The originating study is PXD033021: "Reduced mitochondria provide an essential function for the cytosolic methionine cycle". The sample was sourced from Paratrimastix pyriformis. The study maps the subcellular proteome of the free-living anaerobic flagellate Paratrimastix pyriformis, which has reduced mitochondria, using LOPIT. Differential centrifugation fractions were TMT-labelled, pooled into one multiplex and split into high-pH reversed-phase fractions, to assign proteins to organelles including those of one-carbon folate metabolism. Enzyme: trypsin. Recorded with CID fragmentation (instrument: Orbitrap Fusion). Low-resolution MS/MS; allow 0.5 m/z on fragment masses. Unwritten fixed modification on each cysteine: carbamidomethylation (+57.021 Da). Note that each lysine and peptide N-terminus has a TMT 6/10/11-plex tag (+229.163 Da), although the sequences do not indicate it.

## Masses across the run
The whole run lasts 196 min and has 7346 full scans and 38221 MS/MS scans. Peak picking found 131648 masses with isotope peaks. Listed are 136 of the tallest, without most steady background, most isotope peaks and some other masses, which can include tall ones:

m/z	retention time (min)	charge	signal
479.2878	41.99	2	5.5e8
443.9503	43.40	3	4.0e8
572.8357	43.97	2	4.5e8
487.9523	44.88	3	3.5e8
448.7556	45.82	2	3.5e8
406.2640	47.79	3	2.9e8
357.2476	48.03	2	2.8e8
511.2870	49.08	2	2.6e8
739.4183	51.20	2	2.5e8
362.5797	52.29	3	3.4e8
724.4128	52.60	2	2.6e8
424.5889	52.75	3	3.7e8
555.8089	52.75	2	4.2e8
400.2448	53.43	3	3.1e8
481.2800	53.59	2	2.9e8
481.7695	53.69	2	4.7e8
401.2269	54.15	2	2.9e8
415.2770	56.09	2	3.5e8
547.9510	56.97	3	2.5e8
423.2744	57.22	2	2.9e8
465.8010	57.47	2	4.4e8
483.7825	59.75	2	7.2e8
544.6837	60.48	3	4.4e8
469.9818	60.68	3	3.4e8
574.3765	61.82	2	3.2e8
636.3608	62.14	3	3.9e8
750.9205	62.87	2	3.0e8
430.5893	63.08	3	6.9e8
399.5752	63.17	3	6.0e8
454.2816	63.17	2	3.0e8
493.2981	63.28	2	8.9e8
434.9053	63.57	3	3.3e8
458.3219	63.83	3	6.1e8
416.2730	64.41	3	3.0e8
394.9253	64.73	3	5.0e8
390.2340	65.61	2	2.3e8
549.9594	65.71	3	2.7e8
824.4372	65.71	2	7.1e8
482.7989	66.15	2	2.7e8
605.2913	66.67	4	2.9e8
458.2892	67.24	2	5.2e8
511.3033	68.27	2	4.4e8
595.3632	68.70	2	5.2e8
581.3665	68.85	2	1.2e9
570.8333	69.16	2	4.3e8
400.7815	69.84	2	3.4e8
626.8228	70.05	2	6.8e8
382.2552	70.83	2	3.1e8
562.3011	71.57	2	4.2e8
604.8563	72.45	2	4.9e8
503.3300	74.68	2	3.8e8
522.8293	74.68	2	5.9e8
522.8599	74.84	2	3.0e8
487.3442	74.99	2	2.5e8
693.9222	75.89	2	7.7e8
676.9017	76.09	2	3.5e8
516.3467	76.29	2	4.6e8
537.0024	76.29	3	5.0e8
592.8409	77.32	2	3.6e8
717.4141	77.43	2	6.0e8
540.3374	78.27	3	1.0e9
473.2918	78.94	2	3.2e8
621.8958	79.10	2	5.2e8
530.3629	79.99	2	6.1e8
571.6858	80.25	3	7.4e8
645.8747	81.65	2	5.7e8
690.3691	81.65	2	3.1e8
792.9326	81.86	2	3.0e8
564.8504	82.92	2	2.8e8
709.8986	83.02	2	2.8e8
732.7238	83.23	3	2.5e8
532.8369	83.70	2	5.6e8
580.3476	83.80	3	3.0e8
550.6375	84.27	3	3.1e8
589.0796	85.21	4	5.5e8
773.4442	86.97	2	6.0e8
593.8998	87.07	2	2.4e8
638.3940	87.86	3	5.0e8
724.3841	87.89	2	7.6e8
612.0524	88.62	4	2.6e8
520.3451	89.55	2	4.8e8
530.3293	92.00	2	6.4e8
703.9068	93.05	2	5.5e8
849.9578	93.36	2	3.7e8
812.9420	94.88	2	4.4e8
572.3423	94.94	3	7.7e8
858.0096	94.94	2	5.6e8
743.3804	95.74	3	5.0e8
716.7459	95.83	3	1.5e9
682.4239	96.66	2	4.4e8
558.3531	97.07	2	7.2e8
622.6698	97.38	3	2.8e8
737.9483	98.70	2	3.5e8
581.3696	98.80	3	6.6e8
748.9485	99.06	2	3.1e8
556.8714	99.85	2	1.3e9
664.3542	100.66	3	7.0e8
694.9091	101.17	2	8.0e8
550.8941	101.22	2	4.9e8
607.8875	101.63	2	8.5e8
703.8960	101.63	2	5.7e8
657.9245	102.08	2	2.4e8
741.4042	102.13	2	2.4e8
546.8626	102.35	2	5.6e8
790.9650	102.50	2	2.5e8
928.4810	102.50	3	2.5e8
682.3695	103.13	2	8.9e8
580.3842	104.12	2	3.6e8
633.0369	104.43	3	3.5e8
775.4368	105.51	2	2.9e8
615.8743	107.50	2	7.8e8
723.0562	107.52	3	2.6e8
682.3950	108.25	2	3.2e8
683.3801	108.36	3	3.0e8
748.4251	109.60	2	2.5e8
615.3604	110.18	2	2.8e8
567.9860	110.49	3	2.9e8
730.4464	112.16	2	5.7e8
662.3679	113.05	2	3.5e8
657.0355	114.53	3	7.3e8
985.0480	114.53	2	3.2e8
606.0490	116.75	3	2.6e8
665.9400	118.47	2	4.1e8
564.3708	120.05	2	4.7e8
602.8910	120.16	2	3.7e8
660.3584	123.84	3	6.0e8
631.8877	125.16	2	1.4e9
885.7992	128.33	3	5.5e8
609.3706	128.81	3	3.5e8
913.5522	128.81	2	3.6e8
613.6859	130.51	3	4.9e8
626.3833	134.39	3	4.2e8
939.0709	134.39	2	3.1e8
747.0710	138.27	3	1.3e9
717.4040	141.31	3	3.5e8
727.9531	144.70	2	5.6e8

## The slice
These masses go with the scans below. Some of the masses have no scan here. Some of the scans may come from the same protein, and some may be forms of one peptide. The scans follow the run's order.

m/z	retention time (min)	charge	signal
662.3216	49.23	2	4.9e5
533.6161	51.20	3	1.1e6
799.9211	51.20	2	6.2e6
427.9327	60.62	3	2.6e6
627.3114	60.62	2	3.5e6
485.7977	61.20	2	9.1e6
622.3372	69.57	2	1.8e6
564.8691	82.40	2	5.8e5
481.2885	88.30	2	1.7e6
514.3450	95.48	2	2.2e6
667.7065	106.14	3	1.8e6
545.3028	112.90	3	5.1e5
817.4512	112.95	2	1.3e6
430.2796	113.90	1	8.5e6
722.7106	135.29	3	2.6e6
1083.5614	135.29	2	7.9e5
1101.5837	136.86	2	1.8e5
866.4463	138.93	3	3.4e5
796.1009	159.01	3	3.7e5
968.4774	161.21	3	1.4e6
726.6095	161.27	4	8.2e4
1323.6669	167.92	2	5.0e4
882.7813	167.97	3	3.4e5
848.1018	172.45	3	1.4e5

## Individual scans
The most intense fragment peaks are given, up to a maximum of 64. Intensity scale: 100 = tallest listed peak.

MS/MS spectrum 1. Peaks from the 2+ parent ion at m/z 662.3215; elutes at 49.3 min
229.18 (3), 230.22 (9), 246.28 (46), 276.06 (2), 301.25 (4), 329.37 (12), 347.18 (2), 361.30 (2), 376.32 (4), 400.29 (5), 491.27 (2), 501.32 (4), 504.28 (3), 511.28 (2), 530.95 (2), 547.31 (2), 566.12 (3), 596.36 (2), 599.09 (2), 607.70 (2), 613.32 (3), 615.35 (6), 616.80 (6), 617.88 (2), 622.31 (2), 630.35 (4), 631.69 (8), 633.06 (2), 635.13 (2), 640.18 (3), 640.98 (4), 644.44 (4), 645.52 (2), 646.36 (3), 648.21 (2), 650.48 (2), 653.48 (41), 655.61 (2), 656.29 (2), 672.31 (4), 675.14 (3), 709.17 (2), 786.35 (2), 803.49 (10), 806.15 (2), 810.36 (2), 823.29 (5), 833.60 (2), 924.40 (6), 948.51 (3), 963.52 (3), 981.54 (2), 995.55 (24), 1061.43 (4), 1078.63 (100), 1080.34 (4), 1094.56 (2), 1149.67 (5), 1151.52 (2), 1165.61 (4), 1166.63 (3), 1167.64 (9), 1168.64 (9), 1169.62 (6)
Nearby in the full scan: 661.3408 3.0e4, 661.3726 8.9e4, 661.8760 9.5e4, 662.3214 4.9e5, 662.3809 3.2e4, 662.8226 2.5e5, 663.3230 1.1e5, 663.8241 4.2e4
Suggested sequence: VATNGMCDAR
Confidence: 99%
Close rivals: -
What each peak is:
mz,ion
229.18,y2-NH3
246.28,y2
301.25,a1
329.37,b1
400.29,b2
501.32,b3
504.28,y4-NH3
615.35,b4
644.44,a5
653.48,parent-H2O++
672.31,b5
709.17,y6
803.49,b6
823.29,y7
924.40,y8
963.52,b7
995.55,y9
1061.43,b8-NH3
1078.63,b8
1149.67,b9

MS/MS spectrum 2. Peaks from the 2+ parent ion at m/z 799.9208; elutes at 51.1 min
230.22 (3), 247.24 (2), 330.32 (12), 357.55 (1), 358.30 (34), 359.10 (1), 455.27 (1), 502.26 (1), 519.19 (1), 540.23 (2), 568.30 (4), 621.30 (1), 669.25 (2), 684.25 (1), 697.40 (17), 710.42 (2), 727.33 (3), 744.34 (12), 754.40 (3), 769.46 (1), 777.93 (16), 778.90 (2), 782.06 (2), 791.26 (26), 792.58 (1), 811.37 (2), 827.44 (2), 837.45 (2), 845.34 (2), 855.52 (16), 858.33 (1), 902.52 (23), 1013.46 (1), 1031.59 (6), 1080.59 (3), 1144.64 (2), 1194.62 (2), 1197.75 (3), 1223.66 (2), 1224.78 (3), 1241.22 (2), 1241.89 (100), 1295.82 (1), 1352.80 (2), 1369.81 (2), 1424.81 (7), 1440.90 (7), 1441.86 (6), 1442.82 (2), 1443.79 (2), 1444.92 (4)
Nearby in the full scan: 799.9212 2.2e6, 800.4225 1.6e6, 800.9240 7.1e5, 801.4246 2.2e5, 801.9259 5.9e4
Suggested sequence: QPLEGTPQNTER
Confidence: 99%
Close rivals: -
What each peak is:
mz,ion
330.32,a1
358.30,b1
568.30,b3
697.40,b4
727.33,y6-NH3
744.34,y6
754.40,b5
791.26,parent-H2O++
855.52,b6
902.52,y8
1031.59,y9
1080.59,b8
1144.64,y10
1194.62,b9
1223.66,y11-H2O
1224.78,y11-NH3
1241.89,y11
1295.82,b10
1424.81,b11

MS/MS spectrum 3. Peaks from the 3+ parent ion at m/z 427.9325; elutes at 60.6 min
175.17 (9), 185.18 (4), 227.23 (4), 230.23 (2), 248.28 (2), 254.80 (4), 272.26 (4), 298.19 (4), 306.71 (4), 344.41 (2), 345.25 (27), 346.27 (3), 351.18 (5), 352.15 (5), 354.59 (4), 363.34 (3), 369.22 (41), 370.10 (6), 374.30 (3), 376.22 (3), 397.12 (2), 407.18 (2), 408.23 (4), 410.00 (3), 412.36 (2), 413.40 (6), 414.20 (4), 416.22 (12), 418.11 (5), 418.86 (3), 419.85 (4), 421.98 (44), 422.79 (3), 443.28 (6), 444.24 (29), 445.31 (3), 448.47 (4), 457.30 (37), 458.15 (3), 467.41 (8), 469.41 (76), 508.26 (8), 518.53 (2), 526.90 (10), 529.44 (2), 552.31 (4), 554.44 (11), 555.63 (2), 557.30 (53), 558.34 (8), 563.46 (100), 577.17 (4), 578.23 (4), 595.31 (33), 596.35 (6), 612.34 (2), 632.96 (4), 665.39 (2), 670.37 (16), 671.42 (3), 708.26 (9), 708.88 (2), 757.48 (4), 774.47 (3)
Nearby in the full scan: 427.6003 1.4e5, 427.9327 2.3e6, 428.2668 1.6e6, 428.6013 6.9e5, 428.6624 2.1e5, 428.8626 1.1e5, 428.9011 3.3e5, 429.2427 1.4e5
Suggested sequence: DVLLSRPPR
Confidence: 99%
Close rivals: -
What each peak is:
mz,ion
175.17,y1
272.26,y2
306.71,y5++
345.25,b1
351.18,y3-H2O
369.22,y3
370.10,y3 M+1
416.22,a2
419.85,y7++
421.98,parent-H2O+++
444.24,b2
445.31,b2 M+1
457.30,b6++
469.41,y8++
554.44,b8++
557.30,b3
558.34,b3 M+1
612.34,y5
670.37,b4
671.42,b4 M+1
757.48,b5

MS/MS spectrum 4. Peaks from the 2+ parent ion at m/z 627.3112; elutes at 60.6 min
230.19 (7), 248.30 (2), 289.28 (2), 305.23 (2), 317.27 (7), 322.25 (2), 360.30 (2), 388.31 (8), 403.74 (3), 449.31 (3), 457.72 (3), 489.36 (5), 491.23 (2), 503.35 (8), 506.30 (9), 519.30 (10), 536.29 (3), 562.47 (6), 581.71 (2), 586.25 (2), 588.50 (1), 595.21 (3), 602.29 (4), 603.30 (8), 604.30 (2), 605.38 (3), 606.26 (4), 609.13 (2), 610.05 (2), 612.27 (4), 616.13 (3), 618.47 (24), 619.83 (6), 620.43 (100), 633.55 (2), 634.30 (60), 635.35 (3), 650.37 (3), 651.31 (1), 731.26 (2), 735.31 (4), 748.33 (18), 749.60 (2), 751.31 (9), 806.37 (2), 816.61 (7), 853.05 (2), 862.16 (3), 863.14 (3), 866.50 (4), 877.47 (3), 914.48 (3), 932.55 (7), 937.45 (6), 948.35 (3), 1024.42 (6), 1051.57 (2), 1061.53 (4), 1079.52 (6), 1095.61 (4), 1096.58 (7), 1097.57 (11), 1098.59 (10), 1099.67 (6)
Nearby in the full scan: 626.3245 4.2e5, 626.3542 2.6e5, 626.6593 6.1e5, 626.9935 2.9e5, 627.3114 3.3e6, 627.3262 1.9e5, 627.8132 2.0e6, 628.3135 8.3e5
Suggested sequence: SAMDNPSFR
Confidence: 99%
Close rivals: -
What each peak is:
mz,ion
289.28,a1
317.27,b1
322.25,y2
360.30,a2
388.31,b2
489.36,y4-NH3
506.30,y4
519.30,b3
602.29,y5-H2O
603.30,y5-NH3
604.30,y5-NH3 M+1
618.47,parent-H2O++
620.43,y5
634.30,b4
635.35,b4 M+1
735.31,y6
748.33,b5
866.50,y7
914.48,b7-H2O
932.55,b7
937.45,y8
1061.53,b8-H2O
1079.52,b8

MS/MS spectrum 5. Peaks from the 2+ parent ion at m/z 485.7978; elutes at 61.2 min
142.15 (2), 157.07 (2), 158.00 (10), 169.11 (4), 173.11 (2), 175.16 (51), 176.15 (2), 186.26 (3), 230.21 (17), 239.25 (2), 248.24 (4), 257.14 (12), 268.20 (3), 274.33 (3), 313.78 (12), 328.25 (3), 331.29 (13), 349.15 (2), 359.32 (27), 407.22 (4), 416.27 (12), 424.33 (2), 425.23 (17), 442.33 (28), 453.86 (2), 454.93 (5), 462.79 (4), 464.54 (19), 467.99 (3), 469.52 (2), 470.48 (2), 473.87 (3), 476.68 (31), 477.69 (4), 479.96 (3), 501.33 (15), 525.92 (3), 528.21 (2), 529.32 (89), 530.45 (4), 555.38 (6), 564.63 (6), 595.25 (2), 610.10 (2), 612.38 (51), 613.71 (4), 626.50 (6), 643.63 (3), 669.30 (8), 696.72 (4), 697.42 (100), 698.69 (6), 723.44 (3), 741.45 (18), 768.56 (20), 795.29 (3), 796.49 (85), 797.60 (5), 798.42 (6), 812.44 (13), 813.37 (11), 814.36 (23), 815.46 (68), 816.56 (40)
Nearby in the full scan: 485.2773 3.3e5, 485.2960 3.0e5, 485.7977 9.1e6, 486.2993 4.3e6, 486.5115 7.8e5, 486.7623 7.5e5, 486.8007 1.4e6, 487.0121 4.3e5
Suggested sequence: DPLAAVR
Confidence: 80%
Close rivals: PDLAAVR [5%]; EGIPLGR [5%]
What each peak is, taking the likeliest candidate:
mz,ion
157.07,y1-H2O
158.00,y1-NH3
175.16,y1
257.14,y2-NH3
274.33,y2
313.78,y6++
328.25,y3-NH3
416.27,y4
424.33,b2-H2O
425.23,b2-NH3
442.33,b2
476.68,parent-H2O++
529.32,y5
530.45,y5 M+1
555.38,b3
697.42,b5
796.49,b6
797.60,b6 M+1

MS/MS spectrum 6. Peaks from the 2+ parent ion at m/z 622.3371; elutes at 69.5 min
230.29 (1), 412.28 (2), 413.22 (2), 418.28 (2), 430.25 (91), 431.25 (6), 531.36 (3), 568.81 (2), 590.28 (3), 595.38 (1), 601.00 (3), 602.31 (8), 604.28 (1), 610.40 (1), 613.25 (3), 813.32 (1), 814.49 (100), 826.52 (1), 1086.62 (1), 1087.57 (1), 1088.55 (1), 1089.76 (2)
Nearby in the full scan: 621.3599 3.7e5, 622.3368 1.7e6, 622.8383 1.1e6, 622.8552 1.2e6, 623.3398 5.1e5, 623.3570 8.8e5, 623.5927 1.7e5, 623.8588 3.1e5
Suggested sequence: GMLAPDPSAR
Confidence: 90%
Close rivals: -
What each peak is:
mz,ion
413.22,y4-NH3
418.28,b2
430.25,y4
431.25,y4 M+1
531.36,b3
602.31,b4
613.25,parent-H2O++
814.49,b6

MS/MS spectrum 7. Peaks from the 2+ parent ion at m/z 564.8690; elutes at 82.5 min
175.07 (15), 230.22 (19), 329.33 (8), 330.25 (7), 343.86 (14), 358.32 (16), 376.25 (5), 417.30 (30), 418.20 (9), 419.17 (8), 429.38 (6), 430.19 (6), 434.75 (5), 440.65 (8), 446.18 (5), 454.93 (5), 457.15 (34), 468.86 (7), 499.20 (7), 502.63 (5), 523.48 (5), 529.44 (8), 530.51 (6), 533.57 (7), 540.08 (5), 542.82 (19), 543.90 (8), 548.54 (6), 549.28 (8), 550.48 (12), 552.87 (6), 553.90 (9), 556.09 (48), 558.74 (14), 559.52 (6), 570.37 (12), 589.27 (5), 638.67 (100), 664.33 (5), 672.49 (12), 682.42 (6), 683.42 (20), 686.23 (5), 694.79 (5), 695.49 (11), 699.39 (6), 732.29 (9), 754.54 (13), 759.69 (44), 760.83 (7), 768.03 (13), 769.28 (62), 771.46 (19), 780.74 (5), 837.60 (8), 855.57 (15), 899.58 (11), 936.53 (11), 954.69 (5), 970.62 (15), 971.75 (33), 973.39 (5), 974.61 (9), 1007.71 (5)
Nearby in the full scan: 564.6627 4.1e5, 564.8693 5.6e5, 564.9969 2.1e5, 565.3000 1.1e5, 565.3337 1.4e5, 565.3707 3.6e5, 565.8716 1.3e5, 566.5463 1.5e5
Suggested sequence: QVLLATVR
Confidence: 99%
Close rivals: -
What each peak is:
mz,ion
175.07,y1
358.32,b1
446.18,y4
457.15,b2
556.09,parent-H2O++
570.37,b3
672.49,y6
683.42,b4
754.54,b5
771.46,y7
837.60,b6-H2O
855.57,b6
936.53,b7-H2O
954.69,b7

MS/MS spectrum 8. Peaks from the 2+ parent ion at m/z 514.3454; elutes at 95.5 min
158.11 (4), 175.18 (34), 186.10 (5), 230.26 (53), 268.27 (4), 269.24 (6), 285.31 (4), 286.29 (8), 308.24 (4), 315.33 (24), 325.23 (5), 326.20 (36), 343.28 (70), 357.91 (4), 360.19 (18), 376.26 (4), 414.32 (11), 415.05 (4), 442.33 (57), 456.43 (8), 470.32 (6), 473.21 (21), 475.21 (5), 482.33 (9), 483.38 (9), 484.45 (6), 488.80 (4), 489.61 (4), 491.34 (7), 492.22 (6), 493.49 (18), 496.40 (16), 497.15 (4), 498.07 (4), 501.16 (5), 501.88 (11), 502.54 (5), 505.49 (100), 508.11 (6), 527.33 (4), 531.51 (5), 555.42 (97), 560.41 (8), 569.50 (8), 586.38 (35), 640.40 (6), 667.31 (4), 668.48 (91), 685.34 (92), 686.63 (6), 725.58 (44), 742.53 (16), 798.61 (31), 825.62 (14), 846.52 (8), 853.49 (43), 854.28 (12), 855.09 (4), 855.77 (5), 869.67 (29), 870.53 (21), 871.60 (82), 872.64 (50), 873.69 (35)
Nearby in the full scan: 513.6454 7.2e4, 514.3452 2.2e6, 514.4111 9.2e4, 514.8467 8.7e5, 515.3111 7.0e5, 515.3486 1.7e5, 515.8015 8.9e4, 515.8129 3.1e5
Suggested sequence: LVLLGQR
Confidence: 99%
Close rivals: -
What each peak is:
mz,ion
158.11,y1-NH3
175.18,y1
315.33,a1
343.28,b1
360.19,y3
414.32,a2
442.33,b2
473.21,y4
505.49,parent-H2O++
527.33,a3
555.42,b3
586.38,y5
668.48,b4
685.34,y6
725.58,b5
825.62,a6
853.49,b6

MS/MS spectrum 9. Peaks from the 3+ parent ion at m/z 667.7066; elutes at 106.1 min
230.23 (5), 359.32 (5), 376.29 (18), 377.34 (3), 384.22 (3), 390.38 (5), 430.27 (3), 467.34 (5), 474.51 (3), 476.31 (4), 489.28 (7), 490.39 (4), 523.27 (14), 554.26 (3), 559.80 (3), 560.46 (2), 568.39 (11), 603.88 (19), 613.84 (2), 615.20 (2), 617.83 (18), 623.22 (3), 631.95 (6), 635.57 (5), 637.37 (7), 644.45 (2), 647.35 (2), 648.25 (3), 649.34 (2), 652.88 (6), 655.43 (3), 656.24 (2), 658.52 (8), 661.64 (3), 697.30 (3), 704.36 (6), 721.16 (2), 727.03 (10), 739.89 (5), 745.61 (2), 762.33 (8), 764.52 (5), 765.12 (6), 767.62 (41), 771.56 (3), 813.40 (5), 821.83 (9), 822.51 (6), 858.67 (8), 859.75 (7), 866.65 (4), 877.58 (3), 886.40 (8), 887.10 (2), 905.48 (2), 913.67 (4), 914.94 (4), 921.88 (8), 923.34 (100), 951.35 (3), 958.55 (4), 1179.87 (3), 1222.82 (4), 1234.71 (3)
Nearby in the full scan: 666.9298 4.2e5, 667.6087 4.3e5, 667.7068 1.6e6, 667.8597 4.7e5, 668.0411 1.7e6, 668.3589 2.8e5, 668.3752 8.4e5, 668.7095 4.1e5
Suggested sequence: ETYRPVCVPFFK
Confidence: 99%
Close rivals: -
What each peak is:
mz,ion
376.29,y1
377.34,y1 M+1
523.27,y2
568.39,b7++
617.83,b8++
739.89,b10++
767.62,y4
771.56,y10++
821.83,y11++
866.65,y5
1222.82,y8
1234.71,b8

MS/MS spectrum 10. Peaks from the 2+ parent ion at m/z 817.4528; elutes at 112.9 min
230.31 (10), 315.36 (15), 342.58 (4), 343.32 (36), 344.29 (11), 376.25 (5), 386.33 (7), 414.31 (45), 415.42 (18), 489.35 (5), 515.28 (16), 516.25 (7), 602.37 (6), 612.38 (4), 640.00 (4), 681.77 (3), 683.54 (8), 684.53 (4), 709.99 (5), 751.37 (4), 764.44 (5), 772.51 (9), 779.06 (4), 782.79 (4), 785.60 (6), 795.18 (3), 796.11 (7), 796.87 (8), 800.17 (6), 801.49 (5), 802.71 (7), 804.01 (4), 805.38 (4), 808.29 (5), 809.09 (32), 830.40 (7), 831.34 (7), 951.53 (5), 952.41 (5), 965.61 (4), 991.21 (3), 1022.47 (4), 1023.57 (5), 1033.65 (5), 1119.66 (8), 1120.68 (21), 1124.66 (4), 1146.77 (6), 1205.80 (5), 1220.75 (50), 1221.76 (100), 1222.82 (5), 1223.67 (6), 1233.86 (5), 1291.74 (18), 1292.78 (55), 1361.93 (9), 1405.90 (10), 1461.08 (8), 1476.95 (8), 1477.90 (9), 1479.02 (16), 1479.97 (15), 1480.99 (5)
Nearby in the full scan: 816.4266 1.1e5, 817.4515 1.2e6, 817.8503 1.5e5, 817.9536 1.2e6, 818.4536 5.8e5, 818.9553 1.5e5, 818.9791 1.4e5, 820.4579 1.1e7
Suggested sequence: LAPTAFCELQVR
Confidence: 99%
Close rivals: -
What each peak is:
mz,ion
315.36,a1
343.32,b1
386.33,a2
414.31,b2
515.28,y4
516.25,y4 M+1
612.38,b4
683.54,b5
684.53,b5 M+1
951.53,y7
1119.66,b8
1220.75,y10
1291.74,y11

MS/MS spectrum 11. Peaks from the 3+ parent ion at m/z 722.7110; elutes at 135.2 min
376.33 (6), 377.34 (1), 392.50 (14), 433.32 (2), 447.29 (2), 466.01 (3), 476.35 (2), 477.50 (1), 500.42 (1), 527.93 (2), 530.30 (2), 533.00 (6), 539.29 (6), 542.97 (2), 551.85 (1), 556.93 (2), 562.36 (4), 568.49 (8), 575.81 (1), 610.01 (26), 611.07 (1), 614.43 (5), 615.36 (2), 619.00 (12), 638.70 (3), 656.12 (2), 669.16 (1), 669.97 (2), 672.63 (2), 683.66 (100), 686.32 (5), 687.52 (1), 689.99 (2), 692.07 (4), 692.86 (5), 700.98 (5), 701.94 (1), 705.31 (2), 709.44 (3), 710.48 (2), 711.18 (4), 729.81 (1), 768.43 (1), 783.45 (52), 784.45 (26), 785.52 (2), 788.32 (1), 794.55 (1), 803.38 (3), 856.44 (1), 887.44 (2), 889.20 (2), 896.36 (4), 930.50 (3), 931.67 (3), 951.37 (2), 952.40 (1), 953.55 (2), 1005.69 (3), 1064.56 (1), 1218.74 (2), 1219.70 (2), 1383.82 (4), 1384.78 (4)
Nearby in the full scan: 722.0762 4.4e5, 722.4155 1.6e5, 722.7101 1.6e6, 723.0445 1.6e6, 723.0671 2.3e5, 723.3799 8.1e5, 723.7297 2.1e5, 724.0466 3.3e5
Suggested sequence: GEQDEYLATFPFYK
Confidence: 99%
Close rivals: -
What each peak is:
mz,ion
376.33,y1
377.34,y1 M+1
392.50,y4++
466.01,y5++
533.00,b7++
539.29,y2
568.49,b8++
610.01,b9-H2O++
619.00,b9++
683.66,b10-H2O++
686.32,y3
687.52,y3 M+1
783.45,y4
784.45,y4 M+1
930.50,y5
951.37,b6
952.40,b6 M+1
1383.82,b10

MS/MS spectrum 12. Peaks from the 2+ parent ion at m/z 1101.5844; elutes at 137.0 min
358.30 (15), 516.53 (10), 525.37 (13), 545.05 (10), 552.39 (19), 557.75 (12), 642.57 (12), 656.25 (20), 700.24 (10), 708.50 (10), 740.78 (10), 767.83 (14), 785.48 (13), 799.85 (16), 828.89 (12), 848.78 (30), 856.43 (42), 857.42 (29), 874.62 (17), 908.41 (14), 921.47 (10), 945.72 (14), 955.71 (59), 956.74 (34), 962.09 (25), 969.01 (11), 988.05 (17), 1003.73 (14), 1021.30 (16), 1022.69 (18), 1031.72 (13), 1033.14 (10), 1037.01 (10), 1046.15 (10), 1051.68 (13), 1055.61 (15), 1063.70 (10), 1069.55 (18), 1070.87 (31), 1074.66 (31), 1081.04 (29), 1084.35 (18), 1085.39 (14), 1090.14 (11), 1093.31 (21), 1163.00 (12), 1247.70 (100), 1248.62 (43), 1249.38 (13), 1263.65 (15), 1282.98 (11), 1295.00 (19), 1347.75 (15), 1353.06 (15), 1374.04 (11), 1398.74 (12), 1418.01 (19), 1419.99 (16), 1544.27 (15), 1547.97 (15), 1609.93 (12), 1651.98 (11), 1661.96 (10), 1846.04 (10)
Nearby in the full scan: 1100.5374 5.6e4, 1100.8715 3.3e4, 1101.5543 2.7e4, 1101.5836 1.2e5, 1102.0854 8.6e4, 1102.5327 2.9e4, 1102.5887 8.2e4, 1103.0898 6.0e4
Suggested sequence: QLANEAVPELAGLDEFTR
Confidence: 90%
Close rivals: -
What each peak is:
mz,ion
358.30,b1
525.37,b3-NH3
552.39,y4
656.25,b4
785.48,b5
856.43,b6
857.42,b6 M+1
908.41,y8
955.71,b7
956.74,b7 M+1
1247.70,y11
1248.62,y11 M+1
1347.75,b11-H2O
1418.01,y13

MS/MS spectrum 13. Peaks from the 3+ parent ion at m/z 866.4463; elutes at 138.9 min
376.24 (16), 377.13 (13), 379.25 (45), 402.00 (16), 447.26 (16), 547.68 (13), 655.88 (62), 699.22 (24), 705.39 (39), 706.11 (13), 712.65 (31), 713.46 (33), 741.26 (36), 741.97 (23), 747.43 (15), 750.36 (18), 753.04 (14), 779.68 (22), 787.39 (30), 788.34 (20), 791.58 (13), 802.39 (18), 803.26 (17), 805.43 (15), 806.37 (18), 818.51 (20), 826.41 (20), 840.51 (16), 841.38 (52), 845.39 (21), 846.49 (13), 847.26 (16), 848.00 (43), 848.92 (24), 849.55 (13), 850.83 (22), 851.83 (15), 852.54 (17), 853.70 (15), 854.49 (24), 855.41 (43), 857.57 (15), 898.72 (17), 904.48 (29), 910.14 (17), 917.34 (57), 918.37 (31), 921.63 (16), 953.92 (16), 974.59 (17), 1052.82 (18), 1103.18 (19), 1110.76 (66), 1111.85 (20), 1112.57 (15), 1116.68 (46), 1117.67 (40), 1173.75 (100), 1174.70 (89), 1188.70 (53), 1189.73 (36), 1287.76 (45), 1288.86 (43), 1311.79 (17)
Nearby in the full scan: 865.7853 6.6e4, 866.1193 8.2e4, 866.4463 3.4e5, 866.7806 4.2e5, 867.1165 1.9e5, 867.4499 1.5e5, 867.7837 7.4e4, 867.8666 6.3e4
Suggested sequence: DITGWDGVDVHGPDVIVVDGFR
Confidence: 99%
Close rivals: -
What each peak is:
mz,ion
379.25,y3
655.88,y12++
705.39,y13++
741.26,b12++
802.39,b5
805.43,y7
841.38,y16++
898.72,y17++
904.48,y8
917.34,b6
918.37,b6 M+1
953.92,b16++
974.59,b7
1052.82,b18++
1116.68,y10
1117.67,y10 M+1
1173.75,y11
1174.70,y11 M+1
1188.70,b9
1189.73,b9 M+1
1287.76,b10
1288.86,b10 M+1

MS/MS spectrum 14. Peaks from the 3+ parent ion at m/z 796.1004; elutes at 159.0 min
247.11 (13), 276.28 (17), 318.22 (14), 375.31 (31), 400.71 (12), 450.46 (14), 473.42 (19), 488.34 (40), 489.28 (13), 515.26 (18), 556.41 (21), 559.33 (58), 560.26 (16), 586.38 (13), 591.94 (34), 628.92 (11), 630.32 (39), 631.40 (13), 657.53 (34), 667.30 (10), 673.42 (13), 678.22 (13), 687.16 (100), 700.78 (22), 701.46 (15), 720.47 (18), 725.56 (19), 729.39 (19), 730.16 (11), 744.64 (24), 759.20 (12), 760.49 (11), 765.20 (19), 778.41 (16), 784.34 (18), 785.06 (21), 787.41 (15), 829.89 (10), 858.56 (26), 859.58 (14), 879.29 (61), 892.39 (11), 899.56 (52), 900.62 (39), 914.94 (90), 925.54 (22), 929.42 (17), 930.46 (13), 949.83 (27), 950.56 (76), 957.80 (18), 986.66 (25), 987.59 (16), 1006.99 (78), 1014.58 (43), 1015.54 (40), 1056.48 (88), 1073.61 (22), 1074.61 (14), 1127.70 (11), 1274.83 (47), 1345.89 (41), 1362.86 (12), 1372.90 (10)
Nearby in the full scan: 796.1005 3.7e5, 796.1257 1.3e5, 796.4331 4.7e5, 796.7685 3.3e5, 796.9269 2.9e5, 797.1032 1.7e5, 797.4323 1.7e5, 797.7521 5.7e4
Suggested sequence: TDVAALVDPAMSGAEVAALVTR
Confidence: 99%
Close rivals: -
What each peak is:
mz,ion
276.28,y2
375.31,y3
450.46,b7++
488.34,y4
489.28,y4 M+1
559.33,y5
560.26,y5 M+1
591.94,b10++
630.32,y6
631.40,y6 M+1
657.53,b11++
687.16,y14++
700.78,b12++
720.47,b13-H2O++
729.39,y7 or b13++
744.64,y15++
765.20,b14++
785.06,y16-H2O++
829.89,b15++
858.56,y8
859.58,y8 M+1
879.29,b16++
899.56,b7
914.94,b17++
929.42,y9
930.46,y9 M+1
986.66,y10
987.59,y10 M+1
1006.99,b19++
1014.58,b8
1056.48,b20++
1073.61,y11
1074.61,y11 M+1

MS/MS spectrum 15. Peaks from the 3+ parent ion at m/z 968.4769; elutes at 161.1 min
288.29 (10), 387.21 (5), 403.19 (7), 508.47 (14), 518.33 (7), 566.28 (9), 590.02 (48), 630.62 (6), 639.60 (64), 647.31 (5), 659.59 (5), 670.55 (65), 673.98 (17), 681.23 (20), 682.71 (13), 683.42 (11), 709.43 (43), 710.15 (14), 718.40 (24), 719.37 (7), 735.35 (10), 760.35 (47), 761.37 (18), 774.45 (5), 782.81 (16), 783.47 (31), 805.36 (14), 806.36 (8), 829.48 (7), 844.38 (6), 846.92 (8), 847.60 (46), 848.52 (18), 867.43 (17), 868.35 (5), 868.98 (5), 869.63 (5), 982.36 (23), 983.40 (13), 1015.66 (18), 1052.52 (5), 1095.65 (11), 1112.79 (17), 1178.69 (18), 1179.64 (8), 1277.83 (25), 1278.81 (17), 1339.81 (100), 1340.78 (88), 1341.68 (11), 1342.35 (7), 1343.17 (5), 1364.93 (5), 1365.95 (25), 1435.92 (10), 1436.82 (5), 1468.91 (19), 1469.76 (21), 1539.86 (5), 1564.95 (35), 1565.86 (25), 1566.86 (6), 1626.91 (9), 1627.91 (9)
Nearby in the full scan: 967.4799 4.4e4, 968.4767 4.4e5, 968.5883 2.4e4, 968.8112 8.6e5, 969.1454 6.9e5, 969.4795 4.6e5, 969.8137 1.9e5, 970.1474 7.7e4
Suggested sequence: SVCALSPAYVSAEPFIDWDYDIR
Confidence: 99%
Close rivals: -
What each peak is:
mz,ion
288.29,y2
403.19,y3
508.47,b8++
566.28,y4
590.02,b9++
639.60,b10++
647.31,b4
670.55,y10++
673.98,b11-H2O++
681.23,y5
709.43,b12-H2O++
718.40,b12++
760.35,b5
761.37,b5 M+1
782.81,b13++
829.48,b6-H2O
847.60,b6
848.52,b6 M+1
867.43,y6
868.35,y6 M+1
982.36,y7
983.40,y7 M+1
1015.66,b8
1095.65,y8
1178.69,b9
1179.64,b9 M+1
1277.83,b10
1278.81,b10 M+1
1339.81,y10
1340.78,y10 M+1
1364.93,b11
1435.92,b12
1436.82,b12 M+1
1468.91,y11
1469.76,y11 M+1
1539.86,y12
1564.95,b13
1565.86,b13 M+1
1626.91,y13
1627.91,y13 M+1

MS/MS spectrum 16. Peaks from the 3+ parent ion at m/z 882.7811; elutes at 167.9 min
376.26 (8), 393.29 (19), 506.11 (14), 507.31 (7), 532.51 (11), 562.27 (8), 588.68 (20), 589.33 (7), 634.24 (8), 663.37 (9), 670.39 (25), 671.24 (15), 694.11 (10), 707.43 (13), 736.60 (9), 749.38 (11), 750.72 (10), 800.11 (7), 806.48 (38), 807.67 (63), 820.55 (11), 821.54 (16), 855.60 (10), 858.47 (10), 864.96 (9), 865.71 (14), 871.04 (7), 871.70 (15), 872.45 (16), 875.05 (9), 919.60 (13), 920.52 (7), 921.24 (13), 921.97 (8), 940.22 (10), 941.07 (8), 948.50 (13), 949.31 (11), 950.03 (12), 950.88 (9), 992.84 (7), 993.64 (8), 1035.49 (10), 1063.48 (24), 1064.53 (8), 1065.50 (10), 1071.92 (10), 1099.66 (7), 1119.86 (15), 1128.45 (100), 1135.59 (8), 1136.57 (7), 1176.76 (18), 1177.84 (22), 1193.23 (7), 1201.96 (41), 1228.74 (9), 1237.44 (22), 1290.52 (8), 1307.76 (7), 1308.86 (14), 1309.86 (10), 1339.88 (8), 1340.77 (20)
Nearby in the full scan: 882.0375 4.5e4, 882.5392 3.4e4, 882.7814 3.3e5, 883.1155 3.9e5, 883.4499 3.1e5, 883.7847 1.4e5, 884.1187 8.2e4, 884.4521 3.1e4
Suggested sequence: GYGSLLQDLYGDTDLGDQLFAR
Confidence: 99%
Close rivals: -
What each peak is:
mz,ion
376.26,y3-NH3
393.29,y3
506.11,y4
634.24,y5
707.43,b5
749.38,y6
806.48,y7
820.55,b6
855.60,b14-H2O++
919.60,y8
920.52,y8 M+1
921.24,b15++
948.50,b7
1063.48,b8
1064.53,b8 M+1
1135.59,y10
1136.57,y10 M+1
1176.76,b9
1307.76,y12
1339.88,b10

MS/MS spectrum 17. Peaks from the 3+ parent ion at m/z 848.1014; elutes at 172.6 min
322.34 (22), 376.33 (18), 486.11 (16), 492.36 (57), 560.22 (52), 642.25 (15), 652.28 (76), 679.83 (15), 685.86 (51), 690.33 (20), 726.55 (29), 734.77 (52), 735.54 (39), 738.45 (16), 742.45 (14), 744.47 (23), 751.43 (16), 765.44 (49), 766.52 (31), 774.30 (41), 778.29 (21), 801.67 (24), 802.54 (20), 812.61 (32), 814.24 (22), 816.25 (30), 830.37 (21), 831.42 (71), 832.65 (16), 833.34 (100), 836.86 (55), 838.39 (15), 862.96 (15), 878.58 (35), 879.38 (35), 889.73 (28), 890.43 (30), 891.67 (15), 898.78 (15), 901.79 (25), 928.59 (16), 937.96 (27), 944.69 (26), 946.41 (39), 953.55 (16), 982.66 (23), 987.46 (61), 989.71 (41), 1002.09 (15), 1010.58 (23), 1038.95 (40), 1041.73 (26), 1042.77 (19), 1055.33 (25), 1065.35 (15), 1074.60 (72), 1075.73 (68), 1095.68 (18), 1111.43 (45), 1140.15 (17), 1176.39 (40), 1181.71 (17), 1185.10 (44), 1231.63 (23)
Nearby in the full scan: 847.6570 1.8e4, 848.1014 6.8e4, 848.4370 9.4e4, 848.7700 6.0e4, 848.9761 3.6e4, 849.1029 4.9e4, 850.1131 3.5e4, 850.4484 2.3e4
Suggested sequence: IETLDWSPDSQYILCGLFR
Confidence: 99%
Close rivals: -
What each peak is:
mz,ion
322.34,y2
492.36,y4
652.28,y5
734.77,y12++
742.45,b11-H2O++
751.43,b11++
765.44,y6
766.52,y6 M+1
778.29,y13++
833.34,b12++
878.58,y7
889.73,b13++
946.41,b14++
987.46,b6
1074.60,b7
1111.43,b17++

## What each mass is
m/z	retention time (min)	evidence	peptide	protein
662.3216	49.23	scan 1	VATNGMCDAR	RNA ligase, T4 RnlA family (A0ABQ8USG6)
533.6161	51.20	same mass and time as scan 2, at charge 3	QPLEGTPQNTER	Synapsin IIb (A0ABQ8UXV6)
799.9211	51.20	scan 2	QPLEGTPQNTER	Synapsin IIb (A0ABQ8UXV6)
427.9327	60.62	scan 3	DVLLSRPPR	Nuak2 protein (A0ABQ8UFK6)
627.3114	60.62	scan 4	SAMDNPSFR	Nuak2 protein (A0ABQ8UFK6)
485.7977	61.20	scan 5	DPLAAVR (uncertain)	DNA double-strand break repair Rad50 ATPase (A0ABQ8UIM0), if the peptide is right
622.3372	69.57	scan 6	GMLAPDPSAR	Nuak2 protein (A0ABQ8UFK6)
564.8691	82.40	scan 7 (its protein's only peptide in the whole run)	QVLLATVR	Uncharacterized protein (A0ABQ8UYH1) (rests on one peptide)
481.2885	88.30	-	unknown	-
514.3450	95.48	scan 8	LVLLGQR	RNA ligase, T4 RnlA family (A0ABQ8USG6)
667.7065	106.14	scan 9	ETYRPVCVPFFK	RNA ligase, T4 RnlA family (A0ABQ8USG6)
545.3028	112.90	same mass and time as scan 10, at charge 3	LAPTAFCELQVR	RNA ligase, T4 RnlA family (A0ABQ8USG6)
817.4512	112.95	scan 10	LAPTAFCELQVR	RNA ligase, T4 RnlA family (A0ABQ8USG6)
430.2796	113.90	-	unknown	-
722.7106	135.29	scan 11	GEQDEYLATFPFYK	RNA ligase, T4 RnlA family (A0ABQ8USG6)
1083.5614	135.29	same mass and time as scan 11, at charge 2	GEQDEYLATFPFYK	RNA ligase, T4 RnlA family (A0ABQ8USG6)
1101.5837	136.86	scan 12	QLANEAVPELAGLDEFTR	DNA double-strand break repair Rad50 ATPase (A0ABQ8UIM0)
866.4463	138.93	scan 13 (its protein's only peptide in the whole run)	DITGWDGVDVHGPDVIVVDGFR	Uncharacterized protein (A0ABQ8UIH3) (rests on one peptide)
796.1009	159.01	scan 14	TDVAALVDPAMSGAEVAALVTR	DNA double-strand break repair Rad50 ATPase (A0ABQ8UIM0)
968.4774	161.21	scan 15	SVCALSPAYVSAEPFIDWDYDIR	Synapsin IIb (A0ABQ8UXV6)
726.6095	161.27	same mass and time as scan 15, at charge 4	SVCALSPAYVSAEPFIDWDYDIR	Synapsin IIb (A0ABQ8UXV6)
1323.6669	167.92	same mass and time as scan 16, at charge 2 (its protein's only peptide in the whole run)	GYGSLLQDLYGDTDLGDQLFAR	TmcB/TmcC TPR repeats domain-containing protein (A0ABQ8UCG6) (rests on one peptide)
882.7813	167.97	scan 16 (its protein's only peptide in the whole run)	GYGSLLQDLYGDTDLGDQLFAR	TmcB/TmcC TPR repeats domain-containing protein (A0ABQ8UCG6) (rests on one peptide)
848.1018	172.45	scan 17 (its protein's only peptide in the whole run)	IETLDWSPDSQYILCGLFR	WD-repeat protein (A0ABQ8UGU7) (rests on one peptide)

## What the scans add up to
- Scans 1, 8, 9, 10 and 11: 5 peptides of RNA ligase, T4 RnlA family (PAPYR_1243, A0ABQ8USG6). These scans cover residues 65-76, 117-126, 185-191, 286-299 and 441-452 of its 493 residues.
- Scans 2 and 15: 2 peptides of Synapsin IIb (PAPYR_168, A0ABQ8UXV6). These scans cover residues 59-70 and 185-207 of its 364 residues.
- Scans 3, 4 and 6: 3 peptides of Nuak2 protein (PAPYR_6908, A0ABQ8UFK6). These scans cover residues 209-217, 245-254 and 289-297 of its 449 residues.
- Scans 12 and 14: 2 peptides of DNA double-strand break repair Rad50 ATPase (PAPYR_7345, A0ABQ8UIM0). These scans cover residues 894-911 and 4570-4591 of its 7794 residues. Scan 5 may belong here too.